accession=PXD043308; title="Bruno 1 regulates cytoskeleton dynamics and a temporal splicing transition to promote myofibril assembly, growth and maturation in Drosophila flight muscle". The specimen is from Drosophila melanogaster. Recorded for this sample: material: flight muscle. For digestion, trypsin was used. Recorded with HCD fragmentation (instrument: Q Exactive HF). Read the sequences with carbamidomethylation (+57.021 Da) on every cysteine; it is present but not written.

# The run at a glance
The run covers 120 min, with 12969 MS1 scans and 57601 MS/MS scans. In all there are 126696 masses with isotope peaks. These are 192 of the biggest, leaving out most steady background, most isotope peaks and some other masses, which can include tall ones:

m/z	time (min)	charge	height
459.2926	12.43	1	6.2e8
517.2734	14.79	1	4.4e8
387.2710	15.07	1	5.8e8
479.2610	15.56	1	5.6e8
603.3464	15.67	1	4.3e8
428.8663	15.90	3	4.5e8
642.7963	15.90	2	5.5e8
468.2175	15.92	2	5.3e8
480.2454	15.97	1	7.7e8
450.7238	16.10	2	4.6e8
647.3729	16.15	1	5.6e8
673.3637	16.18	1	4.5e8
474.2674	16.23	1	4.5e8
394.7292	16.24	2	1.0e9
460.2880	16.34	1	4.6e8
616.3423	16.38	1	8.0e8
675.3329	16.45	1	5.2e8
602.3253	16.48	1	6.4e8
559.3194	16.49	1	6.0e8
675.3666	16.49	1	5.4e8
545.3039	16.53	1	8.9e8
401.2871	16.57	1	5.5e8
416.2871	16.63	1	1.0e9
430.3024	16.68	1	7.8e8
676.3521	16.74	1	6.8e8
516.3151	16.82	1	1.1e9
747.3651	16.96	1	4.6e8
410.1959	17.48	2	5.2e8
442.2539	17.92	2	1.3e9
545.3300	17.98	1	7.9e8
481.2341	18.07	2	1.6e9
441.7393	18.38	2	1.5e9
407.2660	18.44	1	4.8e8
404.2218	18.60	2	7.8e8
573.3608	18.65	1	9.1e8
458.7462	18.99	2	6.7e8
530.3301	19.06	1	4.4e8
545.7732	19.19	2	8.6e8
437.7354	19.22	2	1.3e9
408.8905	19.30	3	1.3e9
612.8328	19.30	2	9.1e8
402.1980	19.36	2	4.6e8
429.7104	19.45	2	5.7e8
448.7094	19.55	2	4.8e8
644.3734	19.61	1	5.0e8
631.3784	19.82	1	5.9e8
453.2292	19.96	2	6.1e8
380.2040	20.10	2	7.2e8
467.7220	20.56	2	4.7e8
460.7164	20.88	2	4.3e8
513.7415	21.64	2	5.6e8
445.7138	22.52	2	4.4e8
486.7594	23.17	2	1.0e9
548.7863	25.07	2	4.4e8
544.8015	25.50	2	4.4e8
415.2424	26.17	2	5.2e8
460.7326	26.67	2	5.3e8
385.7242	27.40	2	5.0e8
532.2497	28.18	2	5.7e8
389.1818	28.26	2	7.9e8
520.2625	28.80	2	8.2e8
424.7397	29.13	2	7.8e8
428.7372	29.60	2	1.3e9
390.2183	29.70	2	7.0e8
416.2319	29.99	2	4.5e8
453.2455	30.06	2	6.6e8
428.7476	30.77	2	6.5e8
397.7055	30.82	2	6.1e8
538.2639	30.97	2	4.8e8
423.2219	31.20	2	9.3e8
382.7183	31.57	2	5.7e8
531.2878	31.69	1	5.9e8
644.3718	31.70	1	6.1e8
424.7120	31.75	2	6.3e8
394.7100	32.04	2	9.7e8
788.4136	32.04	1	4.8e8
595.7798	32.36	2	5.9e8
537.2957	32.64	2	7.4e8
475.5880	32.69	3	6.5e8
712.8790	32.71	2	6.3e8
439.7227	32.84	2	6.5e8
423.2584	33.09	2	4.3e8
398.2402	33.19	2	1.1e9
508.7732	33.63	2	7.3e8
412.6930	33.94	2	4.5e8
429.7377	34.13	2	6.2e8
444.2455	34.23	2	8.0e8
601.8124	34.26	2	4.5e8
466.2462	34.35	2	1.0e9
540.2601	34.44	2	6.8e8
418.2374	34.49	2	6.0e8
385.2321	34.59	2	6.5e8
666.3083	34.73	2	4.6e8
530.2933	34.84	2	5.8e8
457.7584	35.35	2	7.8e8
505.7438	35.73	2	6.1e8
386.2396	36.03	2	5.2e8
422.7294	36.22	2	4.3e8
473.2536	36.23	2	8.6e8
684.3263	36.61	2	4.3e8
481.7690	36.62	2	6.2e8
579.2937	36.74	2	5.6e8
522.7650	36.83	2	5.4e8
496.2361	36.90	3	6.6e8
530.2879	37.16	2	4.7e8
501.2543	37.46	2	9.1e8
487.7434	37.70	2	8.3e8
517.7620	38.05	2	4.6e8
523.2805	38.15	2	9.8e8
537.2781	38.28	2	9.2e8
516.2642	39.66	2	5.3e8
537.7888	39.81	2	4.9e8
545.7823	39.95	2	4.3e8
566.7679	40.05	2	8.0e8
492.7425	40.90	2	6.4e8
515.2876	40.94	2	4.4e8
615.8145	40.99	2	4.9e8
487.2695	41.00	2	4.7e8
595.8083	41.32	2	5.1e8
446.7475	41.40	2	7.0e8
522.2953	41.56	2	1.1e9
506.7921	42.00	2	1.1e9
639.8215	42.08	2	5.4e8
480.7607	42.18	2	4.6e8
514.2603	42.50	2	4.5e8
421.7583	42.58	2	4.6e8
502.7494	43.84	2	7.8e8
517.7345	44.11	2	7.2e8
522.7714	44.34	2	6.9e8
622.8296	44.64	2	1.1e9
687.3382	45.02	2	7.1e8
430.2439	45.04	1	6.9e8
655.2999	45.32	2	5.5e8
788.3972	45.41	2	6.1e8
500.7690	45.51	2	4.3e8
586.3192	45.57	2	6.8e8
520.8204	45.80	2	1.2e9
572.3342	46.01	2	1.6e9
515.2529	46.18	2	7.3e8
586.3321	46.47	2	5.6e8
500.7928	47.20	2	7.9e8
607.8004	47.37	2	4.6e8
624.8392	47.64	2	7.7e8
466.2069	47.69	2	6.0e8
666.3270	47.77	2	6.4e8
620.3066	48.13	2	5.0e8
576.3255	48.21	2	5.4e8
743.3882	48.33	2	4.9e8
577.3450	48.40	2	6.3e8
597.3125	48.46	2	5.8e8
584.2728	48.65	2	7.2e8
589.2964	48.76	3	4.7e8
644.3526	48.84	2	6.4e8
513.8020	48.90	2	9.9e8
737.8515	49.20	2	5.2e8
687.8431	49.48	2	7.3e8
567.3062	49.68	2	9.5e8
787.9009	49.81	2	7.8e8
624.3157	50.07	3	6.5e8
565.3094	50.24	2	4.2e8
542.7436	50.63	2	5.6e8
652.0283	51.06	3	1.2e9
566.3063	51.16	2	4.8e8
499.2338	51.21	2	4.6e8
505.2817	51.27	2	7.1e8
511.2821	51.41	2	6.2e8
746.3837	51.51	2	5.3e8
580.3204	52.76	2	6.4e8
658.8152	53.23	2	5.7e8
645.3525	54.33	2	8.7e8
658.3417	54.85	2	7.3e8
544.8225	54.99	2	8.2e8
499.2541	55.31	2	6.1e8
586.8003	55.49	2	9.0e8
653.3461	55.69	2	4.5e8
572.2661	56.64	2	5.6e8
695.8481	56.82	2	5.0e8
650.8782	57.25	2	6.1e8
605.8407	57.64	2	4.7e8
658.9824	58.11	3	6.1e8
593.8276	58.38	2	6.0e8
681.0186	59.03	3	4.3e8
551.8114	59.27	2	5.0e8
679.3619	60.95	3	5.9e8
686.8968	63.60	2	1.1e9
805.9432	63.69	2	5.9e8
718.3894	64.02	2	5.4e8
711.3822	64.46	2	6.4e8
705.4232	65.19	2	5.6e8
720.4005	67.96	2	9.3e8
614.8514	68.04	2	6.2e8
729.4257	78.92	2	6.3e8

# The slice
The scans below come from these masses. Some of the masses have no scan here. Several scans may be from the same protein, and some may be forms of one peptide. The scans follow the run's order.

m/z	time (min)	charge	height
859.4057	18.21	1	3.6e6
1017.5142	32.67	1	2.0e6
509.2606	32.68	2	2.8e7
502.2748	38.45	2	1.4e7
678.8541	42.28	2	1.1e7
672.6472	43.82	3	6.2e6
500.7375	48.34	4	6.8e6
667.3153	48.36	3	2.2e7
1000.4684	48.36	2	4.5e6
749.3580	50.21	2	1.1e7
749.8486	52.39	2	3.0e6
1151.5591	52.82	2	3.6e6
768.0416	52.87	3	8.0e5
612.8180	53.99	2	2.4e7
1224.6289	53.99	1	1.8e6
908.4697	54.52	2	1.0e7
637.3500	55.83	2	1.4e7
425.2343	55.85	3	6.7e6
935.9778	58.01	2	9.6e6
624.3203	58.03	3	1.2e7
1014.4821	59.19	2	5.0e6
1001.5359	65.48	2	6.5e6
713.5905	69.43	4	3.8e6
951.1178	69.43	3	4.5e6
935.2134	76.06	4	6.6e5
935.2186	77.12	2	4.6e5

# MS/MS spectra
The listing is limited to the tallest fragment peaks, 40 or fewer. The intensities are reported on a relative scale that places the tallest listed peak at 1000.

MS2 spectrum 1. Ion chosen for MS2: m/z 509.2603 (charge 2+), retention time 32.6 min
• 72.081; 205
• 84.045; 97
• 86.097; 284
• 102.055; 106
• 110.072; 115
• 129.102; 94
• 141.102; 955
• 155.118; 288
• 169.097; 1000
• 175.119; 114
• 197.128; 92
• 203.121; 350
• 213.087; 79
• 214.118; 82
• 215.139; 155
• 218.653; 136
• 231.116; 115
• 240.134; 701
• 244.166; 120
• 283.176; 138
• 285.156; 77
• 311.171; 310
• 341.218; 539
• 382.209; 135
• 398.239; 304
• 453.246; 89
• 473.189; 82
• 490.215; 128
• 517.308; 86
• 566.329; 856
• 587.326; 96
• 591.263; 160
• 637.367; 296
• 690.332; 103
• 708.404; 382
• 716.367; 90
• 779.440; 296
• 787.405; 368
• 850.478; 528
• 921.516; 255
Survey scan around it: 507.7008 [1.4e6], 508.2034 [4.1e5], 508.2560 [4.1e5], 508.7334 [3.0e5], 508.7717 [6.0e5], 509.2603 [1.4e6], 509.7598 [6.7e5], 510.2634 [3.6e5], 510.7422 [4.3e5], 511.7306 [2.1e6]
Assignment: VMAENLQGR - 99%
Source protein: Bent, isoform I (bt, L0MN91)
Peak identities: 72.081 (immonium V), 84.045 (immonium E-H2O), 86.097 (immonium L/I), 102.055 (immonium E), 175.119 (y1), 203.121 (a2), 231.116 (b2), 587.326 (y5), 716.367 (y6), 787.405 (y7)

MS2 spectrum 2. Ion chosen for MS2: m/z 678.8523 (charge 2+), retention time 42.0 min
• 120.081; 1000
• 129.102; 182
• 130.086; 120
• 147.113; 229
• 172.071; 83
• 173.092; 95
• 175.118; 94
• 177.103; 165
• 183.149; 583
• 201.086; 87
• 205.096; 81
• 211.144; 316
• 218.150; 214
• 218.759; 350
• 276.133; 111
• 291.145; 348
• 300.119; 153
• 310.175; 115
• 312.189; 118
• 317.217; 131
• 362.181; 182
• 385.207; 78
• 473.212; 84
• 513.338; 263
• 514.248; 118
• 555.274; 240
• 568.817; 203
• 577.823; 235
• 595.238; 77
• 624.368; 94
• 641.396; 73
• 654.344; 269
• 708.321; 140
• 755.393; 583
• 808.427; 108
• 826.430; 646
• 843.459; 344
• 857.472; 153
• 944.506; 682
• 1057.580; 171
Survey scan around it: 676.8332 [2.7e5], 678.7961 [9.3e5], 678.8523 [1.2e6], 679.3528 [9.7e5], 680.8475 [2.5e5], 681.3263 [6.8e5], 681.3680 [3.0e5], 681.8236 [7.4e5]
Assignment: SDPLTSDQPVVAK - 99%
Source protein: Bent, isoform I (bt, L0MN91)
Peak identities: 129.102 (y1-H2O), 130.086 (y1-NH3), 147.113 (y1), 218.150 (y2), 300.119 (b3), 312.189 (int(PLT)), 317.217 (y3), 513.338 (y5), 514.248 (b5), 568.817 (y11-H2O^2), 577.823 (y11^2), 624.368 (y6-NH3), 641.396 (y6), 826.430 (y8-NH3), 843.459 (y8), 944.506 (y9), 1057.580 (y10)

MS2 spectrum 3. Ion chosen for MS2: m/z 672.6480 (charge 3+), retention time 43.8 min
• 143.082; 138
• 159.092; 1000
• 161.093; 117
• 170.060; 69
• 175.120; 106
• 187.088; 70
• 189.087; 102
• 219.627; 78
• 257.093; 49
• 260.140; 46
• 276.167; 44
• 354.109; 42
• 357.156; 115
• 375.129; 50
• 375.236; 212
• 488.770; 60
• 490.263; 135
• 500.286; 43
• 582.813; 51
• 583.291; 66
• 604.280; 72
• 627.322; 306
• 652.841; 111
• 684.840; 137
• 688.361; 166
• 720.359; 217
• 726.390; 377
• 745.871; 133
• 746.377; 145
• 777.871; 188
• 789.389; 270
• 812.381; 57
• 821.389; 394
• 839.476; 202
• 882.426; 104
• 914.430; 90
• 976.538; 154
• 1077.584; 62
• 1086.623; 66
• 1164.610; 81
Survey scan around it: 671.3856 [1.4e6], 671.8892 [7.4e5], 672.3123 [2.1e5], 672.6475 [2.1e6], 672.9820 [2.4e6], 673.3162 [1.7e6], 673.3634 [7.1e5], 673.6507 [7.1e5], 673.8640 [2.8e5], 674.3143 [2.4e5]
Assignment: STWSDAGM[+15.9949]STHIVHDVTR - 99%
Source protein: Bent, isoform I (bt, L0MN91)
Peak identities: 159.092 (immonium W), 161.093 (a2), 175.120 (y1), 189.087 (b2), 276.167 (y2), 357.156 (b3-H2O), 375.236 (y3), 488.770 (y8^2), 490.263 (y4), 582.813 (y10^2), 627.322 (y5), 652.841 (y12-CH4SO^2), 684.840 (y12^2), 688.361 (y13-CH4SO^2), 720.359 (y13^2), 726.390 (y6), 745.871 (y14-CH4SO^2), 746.377 (y14-CH4SO^2 13C), 777.871 (y14^2), 789.389 (y15-CH4SO^2), 812.381 (y15-H2O^2), 821.389 (y15^2), 839.476 (y7), 882.426 (y16-CH4SO^2), 914.430 (y16^2), 976.538 (y8), 1077.584 (y9), 1164.610 (y10)

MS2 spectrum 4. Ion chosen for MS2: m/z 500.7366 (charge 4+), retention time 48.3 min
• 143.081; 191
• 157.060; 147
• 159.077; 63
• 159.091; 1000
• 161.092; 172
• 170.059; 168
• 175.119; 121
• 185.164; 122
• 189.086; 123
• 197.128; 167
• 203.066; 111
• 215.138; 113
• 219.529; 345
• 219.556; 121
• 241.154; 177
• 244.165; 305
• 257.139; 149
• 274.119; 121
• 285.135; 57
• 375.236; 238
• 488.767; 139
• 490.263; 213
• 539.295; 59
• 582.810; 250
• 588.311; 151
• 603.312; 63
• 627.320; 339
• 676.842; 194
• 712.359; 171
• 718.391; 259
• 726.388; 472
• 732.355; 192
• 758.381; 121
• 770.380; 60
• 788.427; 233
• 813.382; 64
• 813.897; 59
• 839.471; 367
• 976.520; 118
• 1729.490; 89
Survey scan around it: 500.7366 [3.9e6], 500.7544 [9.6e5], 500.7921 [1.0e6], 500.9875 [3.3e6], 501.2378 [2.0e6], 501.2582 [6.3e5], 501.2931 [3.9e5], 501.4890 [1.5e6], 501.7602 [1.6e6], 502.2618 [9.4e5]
Compared with scan 3, this peptide measures about 16.00 Da lighter. Shared peaks include scan 3's y3, y4, y5, y6, y7, y8, y8^2 and y10^2. Shifted by that mass, divided by the ion's charge: that scan's y12^2 to 676.842, y13^2 to 712.359, y15^2 to 813.382.
Assignment: STWSDAGMSTHIVHDVTR - 99%
Source protein: Bent, isoform I (bt, L0MN91)
Peak identities: 159.091 (immonium W), 161.092 (a2), 175.119 (y1), 189.086 (b2), 203.066 (int(SD)), 274.119 (int(WS)), 375.236 (y3), 488.767 (y8^2), 490.263 (y4), 539.295 (y9^2), 582.810 (y10^2), 627.320 (y5), 676.842 (y12^2), 712.359 (y13^2), 726.388 (y6), 813.382 (y15^2), 839.471 (y7), 976.520 (y8)

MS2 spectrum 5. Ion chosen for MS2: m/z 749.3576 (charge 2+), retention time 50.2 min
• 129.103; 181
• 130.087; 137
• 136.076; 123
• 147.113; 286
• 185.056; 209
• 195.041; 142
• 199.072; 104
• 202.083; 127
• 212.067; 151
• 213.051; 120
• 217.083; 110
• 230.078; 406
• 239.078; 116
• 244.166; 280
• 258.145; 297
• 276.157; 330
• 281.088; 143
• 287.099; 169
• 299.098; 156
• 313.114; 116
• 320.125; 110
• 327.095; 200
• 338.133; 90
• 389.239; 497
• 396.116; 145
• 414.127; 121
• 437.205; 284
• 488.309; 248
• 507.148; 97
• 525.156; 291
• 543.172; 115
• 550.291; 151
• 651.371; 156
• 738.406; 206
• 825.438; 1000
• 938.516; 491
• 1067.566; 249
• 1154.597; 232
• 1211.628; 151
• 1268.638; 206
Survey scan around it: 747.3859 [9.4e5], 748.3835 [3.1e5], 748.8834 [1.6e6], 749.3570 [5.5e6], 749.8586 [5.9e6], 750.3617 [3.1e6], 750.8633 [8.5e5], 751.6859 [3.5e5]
Assignment: DNGGSEISSYVIEK - 99%
Source protein: Bent, isoform I (bt, L0MN91)
Peak identities: 129.103 (y1-H2O), 130.087 (y1-NH3), 136.076 (immonium Y), 147.113 (y1), 199.072 (int(SE-H2O)), 202.083 (a2), 212.067 (b2-H2O), 213.051 (b2-NH3), 217.083 (int(SE)), 230.078 (b2), 258.145 (y2-H2O), 276.157 (y2), 287.099 (b3), 320.125 (int(SSY-H2O)), 327.095 (b4-NH3), 338.133 (int(SSY)), 389.239 (y3), 414.127 (b5-NH3), 437.205 (int(SSYV)), 488.309 (y4), 543.172 (b6-NH3), 651.371 (y5), 738.406 (y6), 825.438 (y7), 938.516 (y8), 1067.566 (y9), 1154.597 (y10), 1211.628 (y11), 1268.638 (y12)

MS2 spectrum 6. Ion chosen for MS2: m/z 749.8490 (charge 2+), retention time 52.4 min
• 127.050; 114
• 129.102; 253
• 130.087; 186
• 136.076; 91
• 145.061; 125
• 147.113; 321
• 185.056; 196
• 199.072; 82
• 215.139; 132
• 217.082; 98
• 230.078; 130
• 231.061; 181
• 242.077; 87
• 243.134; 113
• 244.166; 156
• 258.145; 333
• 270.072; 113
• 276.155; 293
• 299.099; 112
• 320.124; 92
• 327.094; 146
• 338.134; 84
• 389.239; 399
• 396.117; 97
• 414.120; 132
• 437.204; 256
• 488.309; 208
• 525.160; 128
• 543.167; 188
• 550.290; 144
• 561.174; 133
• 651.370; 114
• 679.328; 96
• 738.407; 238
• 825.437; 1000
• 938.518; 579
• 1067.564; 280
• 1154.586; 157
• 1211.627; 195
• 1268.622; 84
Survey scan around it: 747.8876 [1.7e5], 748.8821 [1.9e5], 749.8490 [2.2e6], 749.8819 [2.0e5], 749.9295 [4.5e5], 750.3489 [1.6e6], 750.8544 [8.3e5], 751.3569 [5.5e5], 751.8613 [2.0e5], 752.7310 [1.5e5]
Relative to scan 5, the neutral mass is about 0.98 Da heavier. Shared peaks include that scan's y5, y6, y7, y8, y9, y10, y11 and y12. Shifted by that mass: scan 5's b2 to 231.061.
Assignment: DN[+0.9840]GGSEISSYVIEK - 95%
Source protein: Bent, isoform I (bt, L0MN91)
Peak identities: 127.050 (int(GS-H2O)), 129.102 (y1-H2O), 130.087 (y1-NH3), 136.076 (immonium Y), 145.061 (int(GS)), 147.113 (y1), 199.072 (int(SE-H2O)), 215.139 (int(EI-CO)), 217.082 (int(SE)), 230.078 (int(N[+0.9840]GG)), 231.061 (b2), 243.134 (int(EI)), 258.145 (y2-H2O), 270.072 (b3-H2O), 276.155 (y2), 320.124 (int(SSY-H2O)), 327.094 (b4-H2O), 338.134 (int(SSY)), 389.239 (y3), 414.120 (b5-H2O), 437.204 (int(SSYV)), 488.309 (y4), 543.167 (b6-H2O), 561.174 (b6), 651.370 (y5), 738.407 (y6), 825.437 (y7), 938.518 (y8), 1067.564 (y9), 1154.586 (y10), 1211.627 (y11), 1268.622 (y12)

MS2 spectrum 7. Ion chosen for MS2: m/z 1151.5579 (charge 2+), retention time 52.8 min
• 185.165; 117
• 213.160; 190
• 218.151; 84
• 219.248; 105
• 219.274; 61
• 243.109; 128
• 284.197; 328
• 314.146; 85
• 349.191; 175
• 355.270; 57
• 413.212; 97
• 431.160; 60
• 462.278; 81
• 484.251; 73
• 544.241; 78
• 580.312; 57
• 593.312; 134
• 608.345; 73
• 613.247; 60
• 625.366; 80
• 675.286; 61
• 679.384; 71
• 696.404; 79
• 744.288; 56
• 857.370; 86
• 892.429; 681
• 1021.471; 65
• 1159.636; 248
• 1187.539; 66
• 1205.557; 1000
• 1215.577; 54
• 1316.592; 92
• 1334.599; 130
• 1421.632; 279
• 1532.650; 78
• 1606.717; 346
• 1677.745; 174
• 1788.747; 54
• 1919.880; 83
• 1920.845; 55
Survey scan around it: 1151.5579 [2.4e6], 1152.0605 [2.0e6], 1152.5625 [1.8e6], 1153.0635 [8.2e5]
Assignment: VIAVNQAGQSEPSEPSDMIMAK - 99%
Source protein: Bent, isoform I (bt, L0MN91)
Peak identities: 185.165 (a2), 213.160 (b2), 218.151 (y2), 243.109 (int(NQ)), 284.197 (b3), 314.146 (int(NQA)), 349.191 (y3), 413.212 (int(AVNQ)), 431.160 (int(PSDM)), 462.278 (y4), 544.241 (int(PSDMI)), 593.312 (y5), 608.345 (b6-NH3), 613.247 (int(PSEPSD)), 625.366 (b6), 675.286 (int(PSDMIM)), 679.384 (b7-NH3), 696.404 (b7), 892.429 (y8), 1021.471 (y9), 1187.539 (y11-H2O), 1205.557 (y11), 1316.592 (y12-H2O), 1334.599 (y12), 1421.632 (y13), 1532.650 (y14-NH3), 1606.717 (y15), 1677.745 (y16)

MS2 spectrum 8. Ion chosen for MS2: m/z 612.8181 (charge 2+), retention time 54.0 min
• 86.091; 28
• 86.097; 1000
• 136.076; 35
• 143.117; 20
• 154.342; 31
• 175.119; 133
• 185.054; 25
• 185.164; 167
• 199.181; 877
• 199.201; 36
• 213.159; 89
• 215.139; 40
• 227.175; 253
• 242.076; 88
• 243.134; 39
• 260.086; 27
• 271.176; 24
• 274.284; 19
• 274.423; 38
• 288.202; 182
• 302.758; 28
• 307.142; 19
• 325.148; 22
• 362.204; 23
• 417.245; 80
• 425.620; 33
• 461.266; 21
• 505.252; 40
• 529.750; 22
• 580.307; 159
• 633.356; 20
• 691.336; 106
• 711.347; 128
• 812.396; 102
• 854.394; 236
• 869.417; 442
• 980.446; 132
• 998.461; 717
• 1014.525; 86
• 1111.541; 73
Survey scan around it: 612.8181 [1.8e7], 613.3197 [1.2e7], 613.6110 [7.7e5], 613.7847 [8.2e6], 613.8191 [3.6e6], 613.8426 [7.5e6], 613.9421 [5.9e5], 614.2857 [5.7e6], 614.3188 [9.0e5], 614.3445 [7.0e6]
Assignment: LLEGTMYELR - 99%
Source protein: Bent, isoform I (bt, L0MN91)
Peak identities: 86.097 (immonium L/I), 136.076 (immonium Y), 175.119 (y1), 199.181 (a2), 215.139 (int(LE-CO)), 227.175 (b2), 243.134 (int(LE)), 271.176 (y2-NH3), 288.202 (y2), 417.245 (y3), 580.307 (y4), 711.347 (y5), 812.396 (y6), 869.417 (y7), 980.446 (y8-H2O), 998.461 (y8), 1111.541 (y9)
Another precursor seems to contribute: DSGIYWCVAR, charge 2, m/z 613.78; its peaks: 260.086 (b3), 505.252 (y4), 691.336 (y5), 854.394 (y6)

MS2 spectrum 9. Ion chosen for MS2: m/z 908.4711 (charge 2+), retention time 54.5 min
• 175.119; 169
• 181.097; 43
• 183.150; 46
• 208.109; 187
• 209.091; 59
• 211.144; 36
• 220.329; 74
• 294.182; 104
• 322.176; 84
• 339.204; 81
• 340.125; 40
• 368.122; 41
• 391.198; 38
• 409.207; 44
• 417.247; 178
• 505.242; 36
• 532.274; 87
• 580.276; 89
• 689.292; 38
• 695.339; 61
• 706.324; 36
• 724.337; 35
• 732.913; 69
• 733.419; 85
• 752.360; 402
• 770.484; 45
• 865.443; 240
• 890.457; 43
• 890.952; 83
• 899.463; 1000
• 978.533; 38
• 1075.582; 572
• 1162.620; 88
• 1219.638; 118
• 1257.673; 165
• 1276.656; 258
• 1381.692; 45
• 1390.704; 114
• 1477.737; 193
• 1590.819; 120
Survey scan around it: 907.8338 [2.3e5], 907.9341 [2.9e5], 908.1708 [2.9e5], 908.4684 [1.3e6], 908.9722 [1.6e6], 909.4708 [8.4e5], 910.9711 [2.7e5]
Assignment: QPISNGGSPIIGYDIER - 90%
Source protein: Bent, isoform I (bt, L0MN91)
Peak identities: 175.119 (y1), 183.150 (int(PI-CO)), 208.109 (b2-H2O), 209.091 (b2-NH3), 211.144 (int(PI)), 322.176 (b3-NH3), 339.204 (b3), 409.207 (b4-NH3), 417.247 (y3), 532.274 (y4), 580.276 (b6-NH3), 695.339 (y5), 752.360 (y6), 865.443 (y7), 899.463 (prec-H2O^2), 978.533 (y8), 1075.582 (y9), 1162.620 (y10), 1219.638 (y11), 1276.656 (y12), 1381.692 (b14-H2O), 1390.704 (y13), 1477.737 (y14), 1590.819 (y15)

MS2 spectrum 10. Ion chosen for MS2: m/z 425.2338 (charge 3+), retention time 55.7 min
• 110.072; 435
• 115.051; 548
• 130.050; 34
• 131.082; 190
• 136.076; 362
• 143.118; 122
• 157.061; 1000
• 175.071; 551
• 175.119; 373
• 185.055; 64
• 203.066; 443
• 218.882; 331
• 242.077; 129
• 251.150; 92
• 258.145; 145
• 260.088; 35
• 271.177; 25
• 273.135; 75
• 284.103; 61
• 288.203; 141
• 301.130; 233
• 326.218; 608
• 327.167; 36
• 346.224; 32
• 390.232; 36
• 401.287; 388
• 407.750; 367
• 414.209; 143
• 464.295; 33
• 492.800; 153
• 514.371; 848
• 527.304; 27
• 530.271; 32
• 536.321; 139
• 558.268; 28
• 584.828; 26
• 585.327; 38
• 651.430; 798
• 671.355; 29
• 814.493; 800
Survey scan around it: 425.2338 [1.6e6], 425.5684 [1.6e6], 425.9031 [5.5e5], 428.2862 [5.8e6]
Assignment: SDSGIYHLLLR - 99%
Source protein: Bent, isoform I (bt, L0MN91)
Peak identities: 110.072 (immonium H), 136.076 (immonium Y), 175.071 (a2), 175.119 (y1), 185.055 (b2-H2O), 203.066 (b2), 242.077 (int(DSG-H2O)), 251.150 (int(HL)), 258.145 (int(SGI)), 260.088 (int(DSG)), 271.177 (y2-NH3), 273.135 (int(YH-CO)), 288.203 (y2), 301.130 (int(YH)), 326.218 (y5^2), 401.287 (y3), 407.750 (y6^2), 464.295 (y7^2), 492.800 (y8^2), 514.371 (y4), 536.321 (y9^2), 584.828 (y10-H2O^2), 651.430 (y5), 814.493 (y6)

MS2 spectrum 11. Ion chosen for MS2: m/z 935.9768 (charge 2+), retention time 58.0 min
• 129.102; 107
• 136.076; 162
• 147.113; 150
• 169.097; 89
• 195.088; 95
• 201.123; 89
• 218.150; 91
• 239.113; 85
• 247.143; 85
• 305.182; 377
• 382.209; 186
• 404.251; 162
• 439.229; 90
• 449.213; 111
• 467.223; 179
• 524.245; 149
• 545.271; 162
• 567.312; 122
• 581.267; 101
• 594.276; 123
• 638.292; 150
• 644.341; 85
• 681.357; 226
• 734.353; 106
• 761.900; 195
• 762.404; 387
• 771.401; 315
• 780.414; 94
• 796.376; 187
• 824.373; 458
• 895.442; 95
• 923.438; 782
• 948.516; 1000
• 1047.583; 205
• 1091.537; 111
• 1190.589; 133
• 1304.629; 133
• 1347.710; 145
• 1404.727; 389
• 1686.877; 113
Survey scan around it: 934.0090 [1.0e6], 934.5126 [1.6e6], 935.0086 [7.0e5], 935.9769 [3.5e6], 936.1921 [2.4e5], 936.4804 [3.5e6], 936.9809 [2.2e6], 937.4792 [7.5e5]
Assignment: DLTHGGGWVPAVNYVSAK - 99%
Source protein: Bent, isoform I (bt, L0MN91)
Peak identities: 129.102 (y1-H2O), 136.076 (immonium Y), 147.113 (y1), 169.097 (int(PA)), 195.088 (int(HG)), 201.123 (a2), 218.150 (y2), 239.113 (int(TH)), 305.182 (y3), 382.209 (int(PAVN)), 404.251 (y4), 439.229 (a4), 449.213 (b4-H2O), 467.223 (b4), 524.245 (b5), 545.271 (int(PAVNY)), 567.312 (y5), 581.267 (b6), 638.292 (b7), 644.341 (int(PAVNYV)), 681.357 (y6), 734.353 (b14^2), 762.404 (y7-H2O), 771.401 (y15^2), 780.414 (y7), 796.376 (a8), 824.373 (b8), 895.442 (a9), 923.438 (b9), 948.516 (y9), 1047.583 (y10), 1091.537 (b11), 1190.589 (b12), 1304.629 (b13), 1347.710 (y13), 1404.727 (y14)

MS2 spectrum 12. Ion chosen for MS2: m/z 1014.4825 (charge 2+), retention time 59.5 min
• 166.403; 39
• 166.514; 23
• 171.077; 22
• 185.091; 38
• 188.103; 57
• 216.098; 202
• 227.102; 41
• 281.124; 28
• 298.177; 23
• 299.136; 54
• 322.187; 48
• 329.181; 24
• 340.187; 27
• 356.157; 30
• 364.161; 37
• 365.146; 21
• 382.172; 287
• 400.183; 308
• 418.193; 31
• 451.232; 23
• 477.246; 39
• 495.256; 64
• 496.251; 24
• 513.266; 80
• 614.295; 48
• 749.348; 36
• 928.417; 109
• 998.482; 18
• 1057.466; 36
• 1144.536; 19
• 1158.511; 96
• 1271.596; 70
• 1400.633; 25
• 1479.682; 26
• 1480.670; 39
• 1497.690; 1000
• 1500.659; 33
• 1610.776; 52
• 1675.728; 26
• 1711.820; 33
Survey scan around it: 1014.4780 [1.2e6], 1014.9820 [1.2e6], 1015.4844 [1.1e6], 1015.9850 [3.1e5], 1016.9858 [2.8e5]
Assignment: NTTTIPELTEGQEYEFR - 99%
Source protein: Bent, isoform I (bt, L0MN91)
Peak identities: 188.103 (a2), 216.098 (b2), 227.102 (int(PE)), 299.136 (b3-H2O), 322.187 (y2), 340.187 (int(IPE)), 400.183 (b4-H2O), 418.193 (b4), 451.232 (y3), 513.266 (b5-H2O), 614.295 (y4), 749.348 (y12^2), 928.417 (y7), 1057.466 (y8), 1158.511 (y9), 1271.596 (y10), 1400.633 (y11), 1479.682 (y12-H2O), 1480.670 (y12-NH3), 1497.690 (y12), 1610.776 (y13), 1711.820 (y14)

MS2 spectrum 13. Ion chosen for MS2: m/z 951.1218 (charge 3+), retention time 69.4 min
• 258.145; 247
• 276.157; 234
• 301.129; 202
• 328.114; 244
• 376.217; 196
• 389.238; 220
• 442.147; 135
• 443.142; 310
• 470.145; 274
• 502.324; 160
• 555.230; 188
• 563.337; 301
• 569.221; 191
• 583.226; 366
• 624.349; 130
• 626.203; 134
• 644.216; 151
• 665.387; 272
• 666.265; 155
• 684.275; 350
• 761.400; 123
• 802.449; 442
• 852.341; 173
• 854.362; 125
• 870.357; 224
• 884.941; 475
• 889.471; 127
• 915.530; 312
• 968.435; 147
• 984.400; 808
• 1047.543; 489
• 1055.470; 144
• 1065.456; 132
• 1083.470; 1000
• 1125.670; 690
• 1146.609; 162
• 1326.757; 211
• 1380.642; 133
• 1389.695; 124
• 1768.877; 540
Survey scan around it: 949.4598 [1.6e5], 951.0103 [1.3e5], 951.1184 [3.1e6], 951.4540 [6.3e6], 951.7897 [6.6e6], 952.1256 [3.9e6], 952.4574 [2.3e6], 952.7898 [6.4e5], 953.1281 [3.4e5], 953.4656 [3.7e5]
Assignment: DGCHLTWNVPDDDGGSPILHYIIEK - 99%
Source protein: Bent, isoform I (bt, L0MN91)
Peak identities: 258.145 (y2-H2O), 276.157 (y2), 301.129 (int(WN)), 328.114 (int(PDD)), 389.238 (y3), 442.147 (a4), 443.142 (int(PDDD)), 470.145 (b4), 502.324 (y4), 555.230 (a5), 563.337 (y9^2), 583.226 (b5), 624.349 (int(PILHY)), 665.387 (y5), 666.265 (b6-H2O), 684.275 (b6), 802.449 (y6), 852.341 (b7-H2O), 870.357 (b7), 884.941 (y16^2), 915.530 (y7), 984.400 (b8), 1055.470 (a9), 1065.456 (b9-H2O), 1083.470 (b9), 1125.670 (y9), 1768.877 (y16)
Another precursor seems to contribute: QAEQELADAHEQLNEVSAQNASISAAK, charge 3, m/z 951.46; its peaks: 376.217 (y4), 889.471 (y9), 1047.543 (y11), 1146.609 (y12), 1389.695 (y14)

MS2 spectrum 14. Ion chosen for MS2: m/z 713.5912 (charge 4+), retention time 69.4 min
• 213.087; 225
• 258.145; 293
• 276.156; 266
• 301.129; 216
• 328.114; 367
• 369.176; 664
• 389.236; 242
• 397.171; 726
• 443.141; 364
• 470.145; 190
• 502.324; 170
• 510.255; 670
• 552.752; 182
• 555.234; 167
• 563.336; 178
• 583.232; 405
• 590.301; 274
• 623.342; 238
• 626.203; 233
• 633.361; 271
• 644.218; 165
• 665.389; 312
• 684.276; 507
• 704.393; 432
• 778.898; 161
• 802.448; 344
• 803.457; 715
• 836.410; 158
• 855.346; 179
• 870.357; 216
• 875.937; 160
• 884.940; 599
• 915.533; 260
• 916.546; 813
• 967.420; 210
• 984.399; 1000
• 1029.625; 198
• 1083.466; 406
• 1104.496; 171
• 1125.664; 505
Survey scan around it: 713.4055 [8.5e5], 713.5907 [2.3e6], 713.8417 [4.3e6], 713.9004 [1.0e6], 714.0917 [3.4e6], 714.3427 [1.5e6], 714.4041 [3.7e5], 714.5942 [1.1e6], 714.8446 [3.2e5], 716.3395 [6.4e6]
The same neutral mass as scan 13, at another charge and at about the same time. Shared peaks include that scan's y3, y4, y5, y6, y7, y9, y9^2 and y16^2.
Assignment: DGCHLTWNVPDDDGGSPILHYIIEK - 99%
Source protein: Bent, isoform I (bt, L0MN91)
Peak identities: 213.087 (int(PD)), 258.145 (y2-H2O), 276.156 (y2), 301.129 (int(WN)), 328.114 (int(PDD)), 389.236 (y3), 443.141 (int(PDDD)), 470.145 (b4), 502.324 (y4), 555.234 (a5), 563.336 (y9^2), 583.232 (b5), 590.301 (y16^3), 665.389 (y5), 684.276 (b6), 778.898 (y14^2), 802.448 (y6), 836.410 (y15^2), 870.357 (b7), 875.937 (y16-H2O^2), 884.940 (y16^2), 915.533 (y7), 984.399 (b8), 1083.466 (b9), 1125.664 (y9)

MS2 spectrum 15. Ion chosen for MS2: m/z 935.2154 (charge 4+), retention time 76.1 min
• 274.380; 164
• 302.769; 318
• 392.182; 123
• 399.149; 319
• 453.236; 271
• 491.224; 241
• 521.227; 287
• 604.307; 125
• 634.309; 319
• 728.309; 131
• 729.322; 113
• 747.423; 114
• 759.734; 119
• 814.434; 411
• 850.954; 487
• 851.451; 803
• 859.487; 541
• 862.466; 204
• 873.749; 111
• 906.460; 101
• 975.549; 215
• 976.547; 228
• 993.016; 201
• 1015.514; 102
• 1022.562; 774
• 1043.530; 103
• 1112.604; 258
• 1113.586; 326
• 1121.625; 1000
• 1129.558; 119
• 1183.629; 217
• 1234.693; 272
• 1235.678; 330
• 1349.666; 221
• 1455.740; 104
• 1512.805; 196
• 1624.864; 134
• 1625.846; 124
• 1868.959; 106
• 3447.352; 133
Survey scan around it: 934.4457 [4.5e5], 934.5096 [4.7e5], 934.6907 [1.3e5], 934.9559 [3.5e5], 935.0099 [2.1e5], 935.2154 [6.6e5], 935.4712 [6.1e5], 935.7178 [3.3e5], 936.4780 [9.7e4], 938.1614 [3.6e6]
Assignment: CGLIFHTDIHFIGEPAPEATWTLNSNPLLSNDR via the M+2 peak - 60% or none of these - 40%
Source protein: Bent, isoform I (bt, L0MN91), if the peptide is right
Peak identities: 491.224 (y4), 604.307 (y5), 814.434 (y7), 1015.514 (y9), 1129.558 (y10)

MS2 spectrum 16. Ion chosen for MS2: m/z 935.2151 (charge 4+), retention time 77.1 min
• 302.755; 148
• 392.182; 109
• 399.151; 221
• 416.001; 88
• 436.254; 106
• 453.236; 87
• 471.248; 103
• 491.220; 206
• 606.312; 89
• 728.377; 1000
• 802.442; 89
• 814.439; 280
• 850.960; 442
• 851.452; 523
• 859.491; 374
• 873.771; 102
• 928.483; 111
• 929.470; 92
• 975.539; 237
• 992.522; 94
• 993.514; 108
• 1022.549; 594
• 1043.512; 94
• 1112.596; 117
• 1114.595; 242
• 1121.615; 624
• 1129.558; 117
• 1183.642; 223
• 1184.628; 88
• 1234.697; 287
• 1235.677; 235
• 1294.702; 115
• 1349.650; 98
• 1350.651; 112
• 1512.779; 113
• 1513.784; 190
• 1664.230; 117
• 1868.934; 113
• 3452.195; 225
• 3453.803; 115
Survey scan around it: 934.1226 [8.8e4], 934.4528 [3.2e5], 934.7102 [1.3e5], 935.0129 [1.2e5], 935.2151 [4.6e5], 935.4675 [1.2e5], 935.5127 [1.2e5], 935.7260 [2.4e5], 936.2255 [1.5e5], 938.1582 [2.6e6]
Assignment: CGLIFHTDIHFIGEPAPEATWTLNSNPLLSNDR via the M+2 peak - 60% or none of these - 40%
Source protein: Bent, isoform I (bt, L0MN91), if the peptide is right
Peak identities: 491.220 (y4), 814.439 (y7), 928.483 (y8), 1129.558 (y10)

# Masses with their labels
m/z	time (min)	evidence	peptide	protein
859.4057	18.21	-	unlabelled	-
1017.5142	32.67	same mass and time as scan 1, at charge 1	VMAENLQGR	Bent, isoform I (L0MN91)
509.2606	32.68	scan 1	VMAENLQGR	Bent, isoform I (L0MN91)
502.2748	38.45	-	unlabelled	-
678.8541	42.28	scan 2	SDPLTSDQPVVAK	Bent, isoform I (L0MN91)
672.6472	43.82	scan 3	STWSDAGM[+15.9949]STHIVHDVTR	Bent, isoform I (L0MN91)
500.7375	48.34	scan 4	STWSDAGMSTHIVHDVTR	Bent, isoform I (L0MN91)
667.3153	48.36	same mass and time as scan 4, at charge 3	STWSDAGMSTHIVHDVTR	Bent, isoform I (L0MN91)
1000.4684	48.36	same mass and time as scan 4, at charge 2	STWSDAGMSTHIVHDVTR	Bent, isoform I (L0MN91)
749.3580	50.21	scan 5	DNGGSEISSYVIEK	Bent, isoform I (L0MN91)
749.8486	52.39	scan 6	DN[+0.9840]GGSEISSYVIEK	Bent, isoform I (L0MN91)
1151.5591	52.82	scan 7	VIAVNQAGQSEPSEPSDMIMAK	Bent, isoform I (L0MN91)
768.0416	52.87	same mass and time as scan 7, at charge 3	VIAVNQAGQSEPSEPSDMIMAK	Bent, isoform I (L0MN91)
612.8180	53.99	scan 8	LLEGTMYELR	Bent, isoform I (L0MN91)
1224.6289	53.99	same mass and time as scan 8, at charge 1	LLEGTMYELR	Bent, isoform I (L0MN91)
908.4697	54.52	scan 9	QPISNGGSPIIGYDIER	Bent, isoform I (L0MN91)
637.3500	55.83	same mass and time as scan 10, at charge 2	SDSGIYHLLLR	Bent, isoform I (L0MN91)
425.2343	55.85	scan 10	SDSGIYHLLLR	Bent, isoform I (L0MN91)
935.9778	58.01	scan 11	DLTHGGGWVPAVNYVSAK	Bent, isoform I (L0MN91)
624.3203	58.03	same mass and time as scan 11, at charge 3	DLTHGGGWVPAVNYVSAK	Bent, isoform I (L0MN91)
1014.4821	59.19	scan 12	NTTTIPELTEGQEYEFR	Bent, isoform I (L0MN91)
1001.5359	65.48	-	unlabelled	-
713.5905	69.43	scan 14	DGCHLTWNVPDDDGGSPILHYIIEK	Bent, isoform I (L0MN91)
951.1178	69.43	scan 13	DGCHLTWNVPDDDGGSPILHYIIEK	Bent, isoform I (L0MN91)
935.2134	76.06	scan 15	CGLIFHTDIHFIGEPAPEATWTLNSNPLLSNDR via the M+2 peak (uncertain)	Bent, isoform I (L0MN91), if the peptide is right
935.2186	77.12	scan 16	CGLIFHTDIHFIGEPAPEATWTLNSNPLLSNDR via the M+2 peak (uncertain)	Bent, isoform I (L0MN91), if the peptide is right

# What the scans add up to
- Scans 1, 2, 3, 4, 5, 6, 7, 8, 9, 10, 11, 12, 13 and 14: 11 peptides of Bent, isoform I (bt, L0MN91). These scans cover residues 5612-5636, 5642-5659, 5754-5792, 5863-5873, 5917-5930, 5932-5949, 5958-5989 and 6017-6033 of its 8866 residues. Scans 15 and 16 may belong here too.